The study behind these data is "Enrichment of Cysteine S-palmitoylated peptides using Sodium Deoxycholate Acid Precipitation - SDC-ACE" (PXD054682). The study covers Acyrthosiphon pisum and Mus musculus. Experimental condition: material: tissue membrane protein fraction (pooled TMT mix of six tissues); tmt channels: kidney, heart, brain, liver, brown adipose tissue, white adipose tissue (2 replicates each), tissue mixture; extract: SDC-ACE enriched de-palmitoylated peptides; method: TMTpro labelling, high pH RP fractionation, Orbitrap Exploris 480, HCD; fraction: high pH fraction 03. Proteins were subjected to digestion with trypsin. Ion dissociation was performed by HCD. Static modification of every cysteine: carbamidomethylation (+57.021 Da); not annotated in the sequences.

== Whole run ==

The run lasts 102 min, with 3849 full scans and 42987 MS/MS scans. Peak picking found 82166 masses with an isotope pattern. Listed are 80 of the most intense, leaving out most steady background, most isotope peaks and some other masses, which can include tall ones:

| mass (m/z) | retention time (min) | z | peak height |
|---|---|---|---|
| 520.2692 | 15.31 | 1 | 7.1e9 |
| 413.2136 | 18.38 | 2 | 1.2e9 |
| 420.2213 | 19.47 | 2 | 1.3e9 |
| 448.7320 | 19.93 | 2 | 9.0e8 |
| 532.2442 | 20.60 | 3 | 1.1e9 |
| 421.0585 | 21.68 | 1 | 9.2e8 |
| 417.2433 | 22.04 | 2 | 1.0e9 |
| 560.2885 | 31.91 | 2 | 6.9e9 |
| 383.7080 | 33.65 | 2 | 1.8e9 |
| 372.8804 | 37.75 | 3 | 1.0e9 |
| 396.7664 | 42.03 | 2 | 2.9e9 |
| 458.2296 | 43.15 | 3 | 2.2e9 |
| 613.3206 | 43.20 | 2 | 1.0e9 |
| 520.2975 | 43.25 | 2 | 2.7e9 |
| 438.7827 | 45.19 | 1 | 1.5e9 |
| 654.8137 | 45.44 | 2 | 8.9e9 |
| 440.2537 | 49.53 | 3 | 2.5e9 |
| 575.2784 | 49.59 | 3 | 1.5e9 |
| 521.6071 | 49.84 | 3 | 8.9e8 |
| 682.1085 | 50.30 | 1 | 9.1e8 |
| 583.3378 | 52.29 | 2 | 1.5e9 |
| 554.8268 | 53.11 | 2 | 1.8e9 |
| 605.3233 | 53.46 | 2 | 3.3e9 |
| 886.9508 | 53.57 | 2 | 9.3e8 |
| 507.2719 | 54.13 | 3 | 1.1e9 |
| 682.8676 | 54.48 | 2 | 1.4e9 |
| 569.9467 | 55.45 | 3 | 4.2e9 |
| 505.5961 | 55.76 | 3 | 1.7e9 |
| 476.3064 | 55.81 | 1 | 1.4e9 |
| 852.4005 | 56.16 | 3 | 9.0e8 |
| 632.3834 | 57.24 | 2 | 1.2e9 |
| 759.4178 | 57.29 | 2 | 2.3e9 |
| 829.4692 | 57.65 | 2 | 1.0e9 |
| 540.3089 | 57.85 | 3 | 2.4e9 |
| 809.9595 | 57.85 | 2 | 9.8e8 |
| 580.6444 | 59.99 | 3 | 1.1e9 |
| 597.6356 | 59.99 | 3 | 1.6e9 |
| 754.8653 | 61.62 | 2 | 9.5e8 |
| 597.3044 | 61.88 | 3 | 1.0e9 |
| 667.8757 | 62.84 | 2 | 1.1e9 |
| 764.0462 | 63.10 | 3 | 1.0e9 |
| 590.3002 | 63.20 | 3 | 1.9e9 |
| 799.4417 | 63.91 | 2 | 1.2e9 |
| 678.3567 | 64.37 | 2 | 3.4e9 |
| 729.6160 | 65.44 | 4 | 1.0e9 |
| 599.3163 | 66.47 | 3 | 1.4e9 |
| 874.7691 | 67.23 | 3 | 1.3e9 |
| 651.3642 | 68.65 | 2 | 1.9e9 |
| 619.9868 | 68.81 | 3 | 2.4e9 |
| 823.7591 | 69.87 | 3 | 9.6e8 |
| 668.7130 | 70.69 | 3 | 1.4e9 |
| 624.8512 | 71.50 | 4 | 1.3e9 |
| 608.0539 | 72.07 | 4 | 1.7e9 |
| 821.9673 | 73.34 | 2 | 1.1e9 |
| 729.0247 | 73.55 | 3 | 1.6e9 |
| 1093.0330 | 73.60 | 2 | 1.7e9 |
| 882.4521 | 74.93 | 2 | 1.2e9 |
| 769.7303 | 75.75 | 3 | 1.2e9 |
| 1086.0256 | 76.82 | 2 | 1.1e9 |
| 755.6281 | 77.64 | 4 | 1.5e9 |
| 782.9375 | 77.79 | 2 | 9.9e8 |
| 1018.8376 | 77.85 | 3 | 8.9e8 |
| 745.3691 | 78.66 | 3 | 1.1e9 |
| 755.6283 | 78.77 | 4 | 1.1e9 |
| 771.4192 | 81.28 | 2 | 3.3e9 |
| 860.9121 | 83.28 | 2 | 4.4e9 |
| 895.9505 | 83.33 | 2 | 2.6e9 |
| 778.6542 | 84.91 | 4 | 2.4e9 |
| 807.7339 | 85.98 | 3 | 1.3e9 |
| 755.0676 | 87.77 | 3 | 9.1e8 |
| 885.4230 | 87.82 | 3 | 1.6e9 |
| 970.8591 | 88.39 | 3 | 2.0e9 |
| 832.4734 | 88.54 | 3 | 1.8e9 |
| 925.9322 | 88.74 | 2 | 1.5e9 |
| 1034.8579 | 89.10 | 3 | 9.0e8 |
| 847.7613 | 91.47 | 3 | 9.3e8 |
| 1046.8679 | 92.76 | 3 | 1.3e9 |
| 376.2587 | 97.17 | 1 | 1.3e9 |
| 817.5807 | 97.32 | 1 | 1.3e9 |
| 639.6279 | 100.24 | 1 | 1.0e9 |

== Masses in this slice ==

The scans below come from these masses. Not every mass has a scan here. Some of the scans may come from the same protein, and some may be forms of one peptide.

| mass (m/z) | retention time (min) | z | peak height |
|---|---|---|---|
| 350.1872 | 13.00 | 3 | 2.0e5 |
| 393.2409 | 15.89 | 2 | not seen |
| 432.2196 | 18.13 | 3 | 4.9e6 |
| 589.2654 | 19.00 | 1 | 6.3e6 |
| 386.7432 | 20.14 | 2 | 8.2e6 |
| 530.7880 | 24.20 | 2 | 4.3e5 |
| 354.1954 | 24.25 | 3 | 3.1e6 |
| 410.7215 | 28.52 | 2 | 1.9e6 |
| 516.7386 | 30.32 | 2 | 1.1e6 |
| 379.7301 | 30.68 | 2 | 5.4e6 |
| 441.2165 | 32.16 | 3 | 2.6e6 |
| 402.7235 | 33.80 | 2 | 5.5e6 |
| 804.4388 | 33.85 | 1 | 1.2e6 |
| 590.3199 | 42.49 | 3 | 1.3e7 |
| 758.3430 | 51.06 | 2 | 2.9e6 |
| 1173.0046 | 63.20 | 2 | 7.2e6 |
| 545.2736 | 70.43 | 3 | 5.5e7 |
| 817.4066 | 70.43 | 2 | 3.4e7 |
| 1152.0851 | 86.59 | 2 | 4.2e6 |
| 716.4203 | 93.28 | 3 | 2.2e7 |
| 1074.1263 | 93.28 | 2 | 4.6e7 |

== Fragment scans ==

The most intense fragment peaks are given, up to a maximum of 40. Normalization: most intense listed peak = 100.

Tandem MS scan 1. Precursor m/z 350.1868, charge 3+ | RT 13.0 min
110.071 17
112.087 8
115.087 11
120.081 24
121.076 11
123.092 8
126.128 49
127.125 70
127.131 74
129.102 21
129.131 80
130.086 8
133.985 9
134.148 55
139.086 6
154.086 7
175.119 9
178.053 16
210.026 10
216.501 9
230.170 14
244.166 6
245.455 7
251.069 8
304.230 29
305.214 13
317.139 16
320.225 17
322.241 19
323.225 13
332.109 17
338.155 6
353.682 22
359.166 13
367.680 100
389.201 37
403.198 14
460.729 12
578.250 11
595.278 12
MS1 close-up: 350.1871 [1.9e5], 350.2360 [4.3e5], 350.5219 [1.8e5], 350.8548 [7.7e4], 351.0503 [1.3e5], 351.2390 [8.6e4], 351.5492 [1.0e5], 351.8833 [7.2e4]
Labelled peaks:
m/z 112.087: Imm-R-NH3
m/z 120.081: Imm-F
m/z 129.102: y1-H2O
m/z 130.086: y1-NH3
m/z 244.166: y2
m/z 317.139: b2
m/z 359.166: b5-NH3++
m/z 367.680: b5++
m/z 403.198: b6++
m/z 578.250: b4
Candidates:
* RCFNRAPK (95%)
From: Myozenin-2 (Myoz2, Q9JJW5)

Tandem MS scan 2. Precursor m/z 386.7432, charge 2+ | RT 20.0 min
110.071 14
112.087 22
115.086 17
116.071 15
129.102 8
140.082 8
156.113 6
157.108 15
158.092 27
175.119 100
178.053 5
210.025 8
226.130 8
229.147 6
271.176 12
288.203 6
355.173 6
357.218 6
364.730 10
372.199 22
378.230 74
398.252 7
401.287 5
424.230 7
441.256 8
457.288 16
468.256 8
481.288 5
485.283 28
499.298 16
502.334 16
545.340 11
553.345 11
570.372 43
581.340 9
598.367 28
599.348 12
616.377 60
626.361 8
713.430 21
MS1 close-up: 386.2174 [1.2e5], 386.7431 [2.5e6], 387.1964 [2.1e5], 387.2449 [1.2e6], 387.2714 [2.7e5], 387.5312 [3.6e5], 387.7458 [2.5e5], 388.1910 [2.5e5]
Labelled peaks:
m/z 112.087: Imm-R-NH3
m/z 157.108: y1-H2O
m/z 158.092: y1-NH3
m/z 175.119: y1
m/z 378.230: p-NH3++
m/z 398.252: b4
m/z 481.288: b5-H2O
m/z 499.298: b5
m/z 545.340: y5
m/z 570.372: a6
m/z 581.340: b6-NH3
m/z 598.367: b6
m/z 599.348: y6-NH3
m/z 616.377: y6
Candidates:
* RAGITVR (99%)
From: Plasma membrane calcium-transporting ATPase 2 (Atp2b2, Q9R0K7) (or a close relative)

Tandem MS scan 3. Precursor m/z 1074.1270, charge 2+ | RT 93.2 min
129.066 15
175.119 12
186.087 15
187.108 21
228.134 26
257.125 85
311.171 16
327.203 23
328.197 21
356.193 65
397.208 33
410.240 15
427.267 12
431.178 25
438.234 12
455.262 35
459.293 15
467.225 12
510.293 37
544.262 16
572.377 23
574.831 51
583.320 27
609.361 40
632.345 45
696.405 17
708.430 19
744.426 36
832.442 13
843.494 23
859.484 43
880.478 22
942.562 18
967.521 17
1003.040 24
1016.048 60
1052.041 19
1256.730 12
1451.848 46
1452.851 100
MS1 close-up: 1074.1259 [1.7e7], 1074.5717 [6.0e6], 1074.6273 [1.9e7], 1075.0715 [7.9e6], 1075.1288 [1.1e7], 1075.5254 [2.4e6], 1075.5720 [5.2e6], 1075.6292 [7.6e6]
Labelled peaks:
m/z 129.066: b2
m/z 257.125: b3
m/z 327.203: int(QVV)
m/z 328.197: a4
m/z 356.193: b4
m/z 397.208: int(PVAE)
m/z 427.267: a5
m/z 438.234: b5-NH3
m/z 455.262: b5
m/z 459.293: y4
m/z 510.293: int(PVAEI)
m/z 572.377: y5
m/z 583.320: b6
m/z 609.361: int(PVAEIV)
m/z 696.405: b7
m/z 744.426: y7
m/z 843.494: y8
m/z 942.562: y9
m/z 1451.848: y14
Candidates:
* AGQVVQIPVAEIVVGDIAQIK (99%)
From: Plasma membrane calcium-transporting ATPase 2 (Atp2b2, Q9R0K7)

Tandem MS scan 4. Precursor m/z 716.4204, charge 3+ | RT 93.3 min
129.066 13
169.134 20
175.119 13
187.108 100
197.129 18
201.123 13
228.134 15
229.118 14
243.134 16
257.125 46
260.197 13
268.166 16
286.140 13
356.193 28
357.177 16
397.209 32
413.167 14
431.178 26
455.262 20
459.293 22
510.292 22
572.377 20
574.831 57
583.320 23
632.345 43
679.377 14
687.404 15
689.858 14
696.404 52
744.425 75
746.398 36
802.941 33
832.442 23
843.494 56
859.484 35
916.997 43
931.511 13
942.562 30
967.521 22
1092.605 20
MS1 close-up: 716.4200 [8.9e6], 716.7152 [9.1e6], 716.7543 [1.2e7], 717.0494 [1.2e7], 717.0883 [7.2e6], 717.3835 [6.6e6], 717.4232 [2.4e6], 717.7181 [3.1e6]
Same neutral mass as scan 3, at another charge and at about the same time. Shared peaks include that scan's b5, b6, b7, y4, y5, y7, y8 and y9.
Labelled peaks:
m/z 129.066: b2
m/z 169.134: int(PV-CO)
m/z 197.129: int(PV)
m/z 201.123: int(DI-CO)
m/z 228.134: int(QV)
m/z 229.118: int(DI)
m/z 243.134: int(EI)
m/z 257.125: b3
m/z 260.197: y2
m/z 268.166: int(PVA)
m/z 286.140: int(GDI)
m/z 356.193: b4
m/z 357.177: int(GDIA)
m/z 397.209: int(PVAE)
m/z 455.262: b5
m/z 459.293: y4
m/z 510.292: int(PVAEI)
m/z 572.377: y5
m/z 583.320: b6
m/z 679.377: b7-NH3
m/z 687.404: y6
m/z 696.404: b7
m/z 744.425: y7
m/z 843.494: y8
m/z 942.562: y9
m/z 1092.605: b11
Candidates:
* AGQVVQIPVAEIVVGDIAQIK (99%)
From: Plasma membrane calcium-transporting ATPase 2 (Atp2b2, Q9R0K7)

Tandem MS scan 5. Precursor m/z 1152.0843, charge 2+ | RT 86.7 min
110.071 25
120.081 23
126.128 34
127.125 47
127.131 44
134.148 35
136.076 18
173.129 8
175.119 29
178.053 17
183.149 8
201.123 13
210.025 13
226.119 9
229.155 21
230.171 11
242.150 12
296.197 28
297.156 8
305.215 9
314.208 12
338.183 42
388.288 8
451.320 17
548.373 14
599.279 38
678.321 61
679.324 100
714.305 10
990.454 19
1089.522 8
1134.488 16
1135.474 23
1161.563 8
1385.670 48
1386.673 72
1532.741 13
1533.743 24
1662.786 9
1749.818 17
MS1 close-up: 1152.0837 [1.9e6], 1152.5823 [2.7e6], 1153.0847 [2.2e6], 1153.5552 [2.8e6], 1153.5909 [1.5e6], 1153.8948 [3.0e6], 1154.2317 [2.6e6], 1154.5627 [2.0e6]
Labelled peaks:
m/z 120.081: Imm-F
m/z 136.076: Imm-Y
m/z 173.129: a2
m/z 175.119: y1
m/z 201.123: b2
m/z 296.197: b3-H2O
m/z 297.156: int(PQA)
m/z 314.208: b3
m/z 599.279: y5
m/z 714.305: y6
m/z 990.454: y8
m/z 1089.522: y9
m/z 1385.670: y12
m/z 1386.673: y12 isotope
m/z 1532.741: y13
Candidates:
* ISLLQSEFPQAVYIDSYSSR (90%)
From: NADH dehydrogenase [ubiquinone] 1 alpha subcomplex assembly factor 3 (Ndufaf3, Q9JKL4)

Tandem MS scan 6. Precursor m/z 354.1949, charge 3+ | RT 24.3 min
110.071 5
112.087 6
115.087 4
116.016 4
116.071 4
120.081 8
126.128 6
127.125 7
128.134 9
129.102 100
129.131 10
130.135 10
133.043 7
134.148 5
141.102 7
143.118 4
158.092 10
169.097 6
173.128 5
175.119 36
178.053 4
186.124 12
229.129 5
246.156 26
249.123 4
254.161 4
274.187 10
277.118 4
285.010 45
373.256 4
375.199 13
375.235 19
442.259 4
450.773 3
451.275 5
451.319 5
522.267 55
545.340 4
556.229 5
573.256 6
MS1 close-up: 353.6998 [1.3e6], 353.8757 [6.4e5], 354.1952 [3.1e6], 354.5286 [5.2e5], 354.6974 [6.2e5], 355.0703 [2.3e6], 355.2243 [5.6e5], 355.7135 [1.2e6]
Labelled peaks:
m/z 112.087: Imm-R-NH3
m/z 133.043: a1
m/z 158.092: y1-NH3
m/z 175.119: y1
m/z 274.187: y2
m/z 375.235: y3
m/z 442.259: y8-NH3++
m/z 450.773: y8++
m/z 545.340: y5
m/z 556.229: b5-NH3
m/z 573.256: b5
Candidates:
* CQRAGITVR (99%)
From: Plasma membrane calcium-transporting ATPase 2 (Atp2b2, Q9R0K7) (or a close relative)

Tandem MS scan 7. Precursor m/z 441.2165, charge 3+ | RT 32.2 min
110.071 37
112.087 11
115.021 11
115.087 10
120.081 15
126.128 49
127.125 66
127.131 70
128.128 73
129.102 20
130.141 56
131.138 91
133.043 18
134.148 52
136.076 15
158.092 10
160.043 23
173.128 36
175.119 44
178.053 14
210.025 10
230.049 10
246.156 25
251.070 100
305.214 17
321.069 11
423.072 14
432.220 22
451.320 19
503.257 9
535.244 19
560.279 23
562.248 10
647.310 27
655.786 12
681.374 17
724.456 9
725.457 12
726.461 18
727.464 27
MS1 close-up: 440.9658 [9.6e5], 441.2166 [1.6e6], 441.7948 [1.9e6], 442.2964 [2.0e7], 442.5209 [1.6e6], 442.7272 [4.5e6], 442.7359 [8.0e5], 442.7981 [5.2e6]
Labelled peaks:
m/z 112.087: Imm-R-NH3
m/z 133.043: a1
m/z 158.092: y1-NH3
m/z 175.119: y1
m/z 246.156: y2
m/z 321.069: b2
m/z 432.220: y4
m/z 503.257: y5
m/z 560.279: y6
m/z 562.248: b4
m/z 647.310: y7
Candidates:
* CCKILSGAGEAR (99%)
From: Plasma membrane calcium-transporting ATPase 2 (Atp2b2, Q9R0K7)

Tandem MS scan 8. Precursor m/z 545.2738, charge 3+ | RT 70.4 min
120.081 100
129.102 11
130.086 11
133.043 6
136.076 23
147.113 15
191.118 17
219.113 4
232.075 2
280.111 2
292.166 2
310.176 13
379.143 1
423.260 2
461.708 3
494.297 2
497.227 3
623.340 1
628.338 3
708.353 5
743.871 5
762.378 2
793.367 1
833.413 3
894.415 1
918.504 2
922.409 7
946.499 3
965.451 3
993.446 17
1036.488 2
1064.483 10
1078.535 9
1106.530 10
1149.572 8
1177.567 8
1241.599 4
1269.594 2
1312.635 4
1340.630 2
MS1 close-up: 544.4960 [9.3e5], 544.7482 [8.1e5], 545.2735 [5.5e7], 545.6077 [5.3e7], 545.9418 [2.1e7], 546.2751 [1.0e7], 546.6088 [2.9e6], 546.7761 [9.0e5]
Labelled peaks:
m/z 120.081: Imm-F
m/z 129.102: y1-H2O
m/z 130.086: y1-NH3
m/z 133.043: Imm-C(cam)
m/z 136.076: Imm-Y
m/z 147.113: y1
m/z 191.118: a2
m/z 219.113: b2
m/z 232.075: int(AC)
m/z 292.166: y2-H2O
m/z 310.176: y2
m/z 379.143: b3
m/z 423.260: y3
m/z 494.297: y4
m/z 623.340: y5
m/z 628.338: y10++
m/z 708.353: y11++
m/z 743.871: y12++
Candidates:
* FACFERTVEALYK (99%)
From: Solute carrier family 25 member 3 (Slc25a3, Q8VEM8)

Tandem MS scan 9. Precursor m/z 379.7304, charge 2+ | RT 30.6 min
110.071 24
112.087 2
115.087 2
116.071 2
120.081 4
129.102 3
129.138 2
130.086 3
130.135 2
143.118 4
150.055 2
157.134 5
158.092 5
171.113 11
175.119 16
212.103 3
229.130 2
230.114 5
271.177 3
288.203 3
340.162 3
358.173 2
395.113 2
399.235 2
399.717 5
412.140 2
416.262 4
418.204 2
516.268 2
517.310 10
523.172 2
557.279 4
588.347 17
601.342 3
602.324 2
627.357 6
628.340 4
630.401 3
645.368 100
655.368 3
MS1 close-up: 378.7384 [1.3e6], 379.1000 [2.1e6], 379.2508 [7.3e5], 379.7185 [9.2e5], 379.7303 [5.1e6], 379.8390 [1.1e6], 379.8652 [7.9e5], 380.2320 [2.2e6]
Labelled peaks:
m/z 112.087: Imm-R-NH3
m/z 143.118: a2
m/z 158.092: y1-NH3
m/z 171.113: b2
m/z 175.119: y1
m/z 212.103: int(TQ-H2O)
m/z 230.114: int(TQ)
m/z 271.177: y2-NH3
m/z 288.203: y2
m/z 358.173: int(GATQ)
m/z 399.235: y3-NH3
m/z 416.262: y3
m/z 517.310: y4
m/z 588.347: y5
m/z 627.357: y6-H2O
m/z 628.340: y6-NH3
m/z 645.368: y6
Candidates:
* IGATQLR (99%)
From: Brevican core protein (Bcan, Q61361)

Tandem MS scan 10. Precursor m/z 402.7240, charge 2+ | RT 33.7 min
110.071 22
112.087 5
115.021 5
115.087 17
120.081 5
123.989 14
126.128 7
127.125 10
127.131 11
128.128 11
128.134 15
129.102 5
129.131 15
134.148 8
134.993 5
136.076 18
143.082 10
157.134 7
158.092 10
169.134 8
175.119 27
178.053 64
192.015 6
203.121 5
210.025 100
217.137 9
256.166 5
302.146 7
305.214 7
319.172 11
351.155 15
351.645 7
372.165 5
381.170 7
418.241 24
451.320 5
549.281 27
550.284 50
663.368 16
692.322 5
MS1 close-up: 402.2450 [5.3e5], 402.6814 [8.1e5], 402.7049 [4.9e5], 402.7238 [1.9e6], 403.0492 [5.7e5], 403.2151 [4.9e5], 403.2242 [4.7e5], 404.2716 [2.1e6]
Labelled peaks:
m/z 112.087: Imm-R-NH3
m/z 115.087: a2
m/z 143.082: b2
m/z 158.092: y1-NH3
m/z 175.119: y1
m/z 256.166: b3
m/z 302.146: y3-NH3
m/z 319.172: y3
m/z 418.241: y4
m/z 549.281: y5
Candidates:
* AAIMVSGR (99%)
From: ATP-binding cassette sub-family A member 6 (Abca6, Q8K441)

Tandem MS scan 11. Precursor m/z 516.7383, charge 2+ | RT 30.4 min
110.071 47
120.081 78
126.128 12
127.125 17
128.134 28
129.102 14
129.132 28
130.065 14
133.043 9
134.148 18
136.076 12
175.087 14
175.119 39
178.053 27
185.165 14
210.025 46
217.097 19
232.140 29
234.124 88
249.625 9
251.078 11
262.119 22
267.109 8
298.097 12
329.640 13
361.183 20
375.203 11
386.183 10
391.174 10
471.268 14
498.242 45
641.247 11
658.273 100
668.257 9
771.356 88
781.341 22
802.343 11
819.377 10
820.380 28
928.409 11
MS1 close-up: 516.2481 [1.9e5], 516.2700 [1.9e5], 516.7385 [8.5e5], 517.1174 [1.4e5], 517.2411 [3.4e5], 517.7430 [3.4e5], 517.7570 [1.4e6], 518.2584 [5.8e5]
Labelled peaks:
m/z 110.071: Imm-H
m/z 120.081: Imm-F
m/z 133.043: Imm-C(cam)
m/z 175.119: y1
m/z 232.140: y2
m/z 234.124: a2
m/z 249.625: y4++
m/z 262.119: b2
m/z 267.109: int(HE)
m/z 298.097: int(CH)
m/z 329.640: y5++
m/z 361.183: y3
m/z 375.203: b3
m/z 386.183: y6++
m/z 498.242: y4
m/z 641.247: y5-NH3
m/z 658.273: y5
m/z 771.356: y6
Candidates:
* NFLCHEGR (99%)
From: NADH dehydrogenase [ubiquinone] 1 alpha subcomplex assembly factor 3 (Ndufaf3, Q9JKL4)

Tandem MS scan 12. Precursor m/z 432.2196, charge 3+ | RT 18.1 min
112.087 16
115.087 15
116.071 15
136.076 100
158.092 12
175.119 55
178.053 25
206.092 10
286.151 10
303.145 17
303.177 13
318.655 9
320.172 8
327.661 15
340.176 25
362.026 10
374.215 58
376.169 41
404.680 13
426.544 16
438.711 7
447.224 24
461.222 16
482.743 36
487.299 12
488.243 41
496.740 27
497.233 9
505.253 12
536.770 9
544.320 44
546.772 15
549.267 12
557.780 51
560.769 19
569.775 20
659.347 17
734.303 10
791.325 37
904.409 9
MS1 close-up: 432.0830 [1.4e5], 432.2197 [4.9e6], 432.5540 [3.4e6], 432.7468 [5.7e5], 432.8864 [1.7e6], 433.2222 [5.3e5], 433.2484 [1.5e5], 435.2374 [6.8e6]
Labelled peaks:
m/z 112.087: Imm-R-NH3
m/z 136.076: Imm-Y
m/z 158.092: y1-NH3
m/z 175.119: y1
m/z 286.151: y2-NH3
m/z 303.145: b2-NH3
m/z 303.177: y2
m/z 318.655: b4++
m/z 320.172: b2
m/z 374.215: y3
m/z 376.169: b5++
m/z 404.680: b6++
m/z 426.544: p-NH3+++
m/z 461.222: b7++
m/z 487.299: y4
m/z 488.243: y8++
m/z 496.740: b8++
m/z 544.320: y5
m/z 557.780: y9-NH3++
m/z 560.769: b9++
m/z 659.347: y6
m/z 734.303: b5-NH3
m/z 791.325: b6-NH3
m/z 904.409: b7-NH3
Candidates:
* YRCRDGLAQR (99%)
From: Brevican core protein (Bcan, Q61361)

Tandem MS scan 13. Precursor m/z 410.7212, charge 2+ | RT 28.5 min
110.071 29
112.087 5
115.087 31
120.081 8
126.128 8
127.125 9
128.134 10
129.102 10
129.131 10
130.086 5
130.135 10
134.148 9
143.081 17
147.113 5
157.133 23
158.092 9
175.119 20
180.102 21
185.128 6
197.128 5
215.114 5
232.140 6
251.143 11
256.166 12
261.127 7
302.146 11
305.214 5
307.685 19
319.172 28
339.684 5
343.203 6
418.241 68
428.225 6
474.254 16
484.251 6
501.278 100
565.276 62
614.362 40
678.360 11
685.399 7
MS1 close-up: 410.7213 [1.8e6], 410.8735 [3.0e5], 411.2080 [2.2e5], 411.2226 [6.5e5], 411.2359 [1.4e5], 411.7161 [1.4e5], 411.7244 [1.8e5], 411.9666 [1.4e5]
Relative to scan 10, the neutral mass is about 15.99 Da heavier. Recurring here: that scan's b2, b3, y1, y3 and y4. Shifted by that mass: that scan's y5 to 565.276.
Labelled peaks:
m/z 112.087: Imm-R-NH3
m/z 115.087: a2
m/z 143.081: b2
m/z 157.133: int(AI-CO)
m/z 158.092: y1-NH3
m/z 175.119: y1
m/z 185.128: int(AI)
m/z 215.114: y2-NH3
m/z 232.140: y2
m/z 256.166: b3
m/z 261.127: int(IM(ox))
m/z 302.146: y3-NH3
m/z 307.685: y6-CH4SO++
m/z 319.172: y3
m/z 339.684: y6++
m/z 418.241: y4
m/z 501.278: y5-CH4SO
m/z 565.276: y5
m/z 614.362: y6-CH4SO
m/z 678.360: y6
m/z 685.399: y7-CH4SO
Candidates:
* AAIM(ox)VSGR (99%)
From: ATP-binding cassette sub-family A member 6 (Abca6, Q8K441)

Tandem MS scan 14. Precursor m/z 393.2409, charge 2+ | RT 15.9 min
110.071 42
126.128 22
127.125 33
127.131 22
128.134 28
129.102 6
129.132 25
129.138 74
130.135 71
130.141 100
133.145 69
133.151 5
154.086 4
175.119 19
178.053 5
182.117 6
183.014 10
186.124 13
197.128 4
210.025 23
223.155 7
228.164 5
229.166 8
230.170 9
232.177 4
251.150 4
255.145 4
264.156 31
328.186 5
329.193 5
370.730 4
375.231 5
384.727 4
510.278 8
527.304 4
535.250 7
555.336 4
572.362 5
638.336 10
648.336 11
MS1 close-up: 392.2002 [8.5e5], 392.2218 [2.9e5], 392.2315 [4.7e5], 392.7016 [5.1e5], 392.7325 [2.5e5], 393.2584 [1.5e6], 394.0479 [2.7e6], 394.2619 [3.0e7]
Labelled peaks:
m/z 129.102: a2
m/z 175.119: y1
m/z 186.124: a3
m/z 384.727: p-NH3++
m/z 555.336: y4-NH3
m/z 572.362: y4
Candidates:
* VGGRLQR (30%)
* NVIGARR (10%)
More than one peptide fits the precursor and some of the fragments.
From: Integrase catalytic domain-containing protein (A0A8R2NT25, Acyrthosiphon pisum), if the peptide is right

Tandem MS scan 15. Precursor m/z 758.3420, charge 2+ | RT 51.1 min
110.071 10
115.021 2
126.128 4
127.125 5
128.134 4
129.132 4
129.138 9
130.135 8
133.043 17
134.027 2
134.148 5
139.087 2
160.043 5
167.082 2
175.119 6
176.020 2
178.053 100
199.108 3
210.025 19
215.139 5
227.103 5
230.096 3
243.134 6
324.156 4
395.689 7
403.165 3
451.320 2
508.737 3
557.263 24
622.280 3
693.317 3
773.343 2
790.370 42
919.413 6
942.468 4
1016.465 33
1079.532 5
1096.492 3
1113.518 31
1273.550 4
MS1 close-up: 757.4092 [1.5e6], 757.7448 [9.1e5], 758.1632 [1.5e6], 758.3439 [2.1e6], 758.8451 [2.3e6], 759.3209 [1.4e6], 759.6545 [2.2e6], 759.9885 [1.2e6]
Labelled peaks:
m/z 133.043: Imm-C(cam)
m/z 175.119: y1
m/z 199.108: int(PE-CO)
m/z 215.139: a2
m/z 227.103: int(PE)
m/z 243.134: b2
m/z 324.156: int(PPE)
m/z 395.689: y7++
m/z 403.165: b3
m/z 508.737: y9++
m/z 557.263: y10++
m/z 622.280: y5
m/z 693.317: y6
m/z 773.343: y7-NH3
m/z 790.370: y7
m/z 919.413: y8
m/z 1016.465: y9
m/z 1096.492: y10-NH3
m/z 1113.518: y10
m/z 1273.550: y11
Candidates:
* LECPPEPAGCMVR (99%)
From: Myeloid-associated differentiation marker-like protein 2 (Myadml2, Q08AU7)

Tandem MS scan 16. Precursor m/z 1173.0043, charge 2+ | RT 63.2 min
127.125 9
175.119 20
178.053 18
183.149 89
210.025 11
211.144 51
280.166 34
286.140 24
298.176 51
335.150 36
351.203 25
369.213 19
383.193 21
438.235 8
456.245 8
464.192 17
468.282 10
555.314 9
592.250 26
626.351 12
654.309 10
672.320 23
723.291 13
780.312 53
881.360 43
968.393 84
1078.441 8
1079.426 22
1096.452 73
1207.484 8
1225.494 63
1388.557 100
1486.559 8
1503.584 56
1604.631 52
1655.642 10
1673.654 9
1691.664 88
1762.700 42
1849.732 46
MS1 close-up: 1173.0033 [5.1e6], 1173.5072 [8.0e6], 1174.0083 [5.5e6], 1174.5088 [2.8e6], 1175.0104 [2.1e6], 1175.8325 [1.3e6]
Labelled peaks:
m/z 175.119: y1
m/z 183.149: int(LP-CO)
m/z 211.144: int(LP)
m/z 280.166: int(PLS-H2O)
m/z 286.140: b3
m/z 298.176: int(PLS)
m/z 335.150: y2
m/z 369.213: int(PLSA)
m/z 383.193: b4
m/z 456.245: int(PLSAS)
m/z 464.192: y3
m/z 592.250: y4
m/z 723.291: y5
m/z 780.312: y6
m/z 881.360: y7
m/z 968.393: y8
m/z 1078.441: y9-H2O
m/z 1079.426: y9-NH3
m/z 1096.452: y9
m/z 1207.484: y10-H2O
m/z 1225.494: y10
m/z 1388.557: y11
m/z 1486.559: y12-NH3
m/z 1503.584: y12
m/z 1604.631: y13
m/z 1673.654: y14-H2O
m/z 1691.664: y14
m/z 1762.700: y15
m/z 1849.732: y16
Candidates:
* DGLPLSASTDYEQSTGMQECR (99%)
From: Vesicle-trafficking protein SEC22a (Sec22a, Q8BH47)

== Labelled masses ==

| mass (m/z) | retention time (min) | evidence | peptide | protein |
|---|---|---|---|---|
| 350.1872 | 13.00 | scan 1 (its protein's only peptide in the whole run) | RCFNRAPK | Myoz2 (rests on one peptide) |
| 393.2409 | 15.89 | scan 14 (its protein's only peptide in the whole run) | VGGRLQR (only a guess) | Integrase catalytic domain-containing protein (A0A8R2NT25), if the peptide is right (rests on one peptide) |
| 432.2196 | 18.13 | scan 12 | YRCRDGLAQR | Bcan |
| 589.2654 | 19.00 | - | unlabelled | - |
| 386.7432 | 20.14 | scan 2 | RAGITVR | Atp2b2 (or a close relative) |
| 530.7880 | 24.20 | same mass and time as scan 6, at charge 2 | CQRAGITVR | Atp2b2 (or a close relative) |
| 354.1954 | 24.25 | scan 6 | CQRAGITVR | Atp2b2 (or a close relative) |
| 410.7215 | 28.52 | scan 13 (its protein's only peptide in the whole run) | AAIM(ox)VSGR | Abca6 (rests on one peptide) |
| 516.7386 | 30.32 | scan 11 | NFLCHEGR | Ndufaf3 |
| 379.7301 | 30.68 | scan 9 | IGATQLR | Bcan |
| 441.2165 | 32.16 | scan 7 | CCKILSGAGEAR | Atp2b2 |
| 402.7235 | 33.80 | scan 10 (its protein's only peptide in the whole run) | AAIMVSGR | Abca6 (rests on one peptide) |
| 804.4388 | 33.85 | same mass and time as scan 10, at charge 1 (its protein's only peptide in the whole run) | AAIMVSGR | Abca6 (rests on one peptide) |
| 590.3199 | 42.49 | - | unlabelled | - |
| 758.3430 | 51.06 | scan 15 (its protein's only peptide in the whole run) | LECPPEPAGCMVR | Myadml2 (rests on one peptide) |
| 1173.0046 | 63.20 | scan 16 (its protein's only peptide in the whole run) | DGLPLSASTDYEQSTGMQECR | Sec22a (rests on one peptide) |
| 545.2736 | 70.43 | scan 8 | FACFERTVEALYK | Slc25a3 |
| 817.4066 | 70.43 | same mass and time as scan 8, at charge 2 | FACFERTVEALYK | Slc25a3 |
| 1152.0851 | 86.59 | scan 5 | ISLLQSEFPQAVYIDSYSSR | Ndufaf3 |
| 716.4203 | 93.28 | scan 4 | AGQVVQIPVAEIVVGDIAQIK | Atp2b2 |
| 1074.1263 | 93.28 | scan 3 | AGQVVQIPVAEIVVGDIAQIK | Atp2b2 |

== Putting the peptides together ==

- Scans 2, 3, 4, 6 and 7: 4 peptides of Plasma membrane calcium-transporting ATPase 2 (Atp2b2, Q9R0K7). These scans cover residues 197-217, 590-601 and 675-683 of its 1198 residues. 2 of the peptides could also come from a close relative.
- Scans 5 and 11: 2 peptides of NADH dehydrogenase [ubiquinone] 1 alpha subcomplex assembly factor 3 (Ndufaf3, Q9JKL4). These scans cover residues 48-67 and 155-162 of its 185 residues.
- Scans 9 and 12: 2 peptides of Brevican core protein (Bcan, Q61361). These scans cover residues 39-45 and 818-827 of its 883 residues.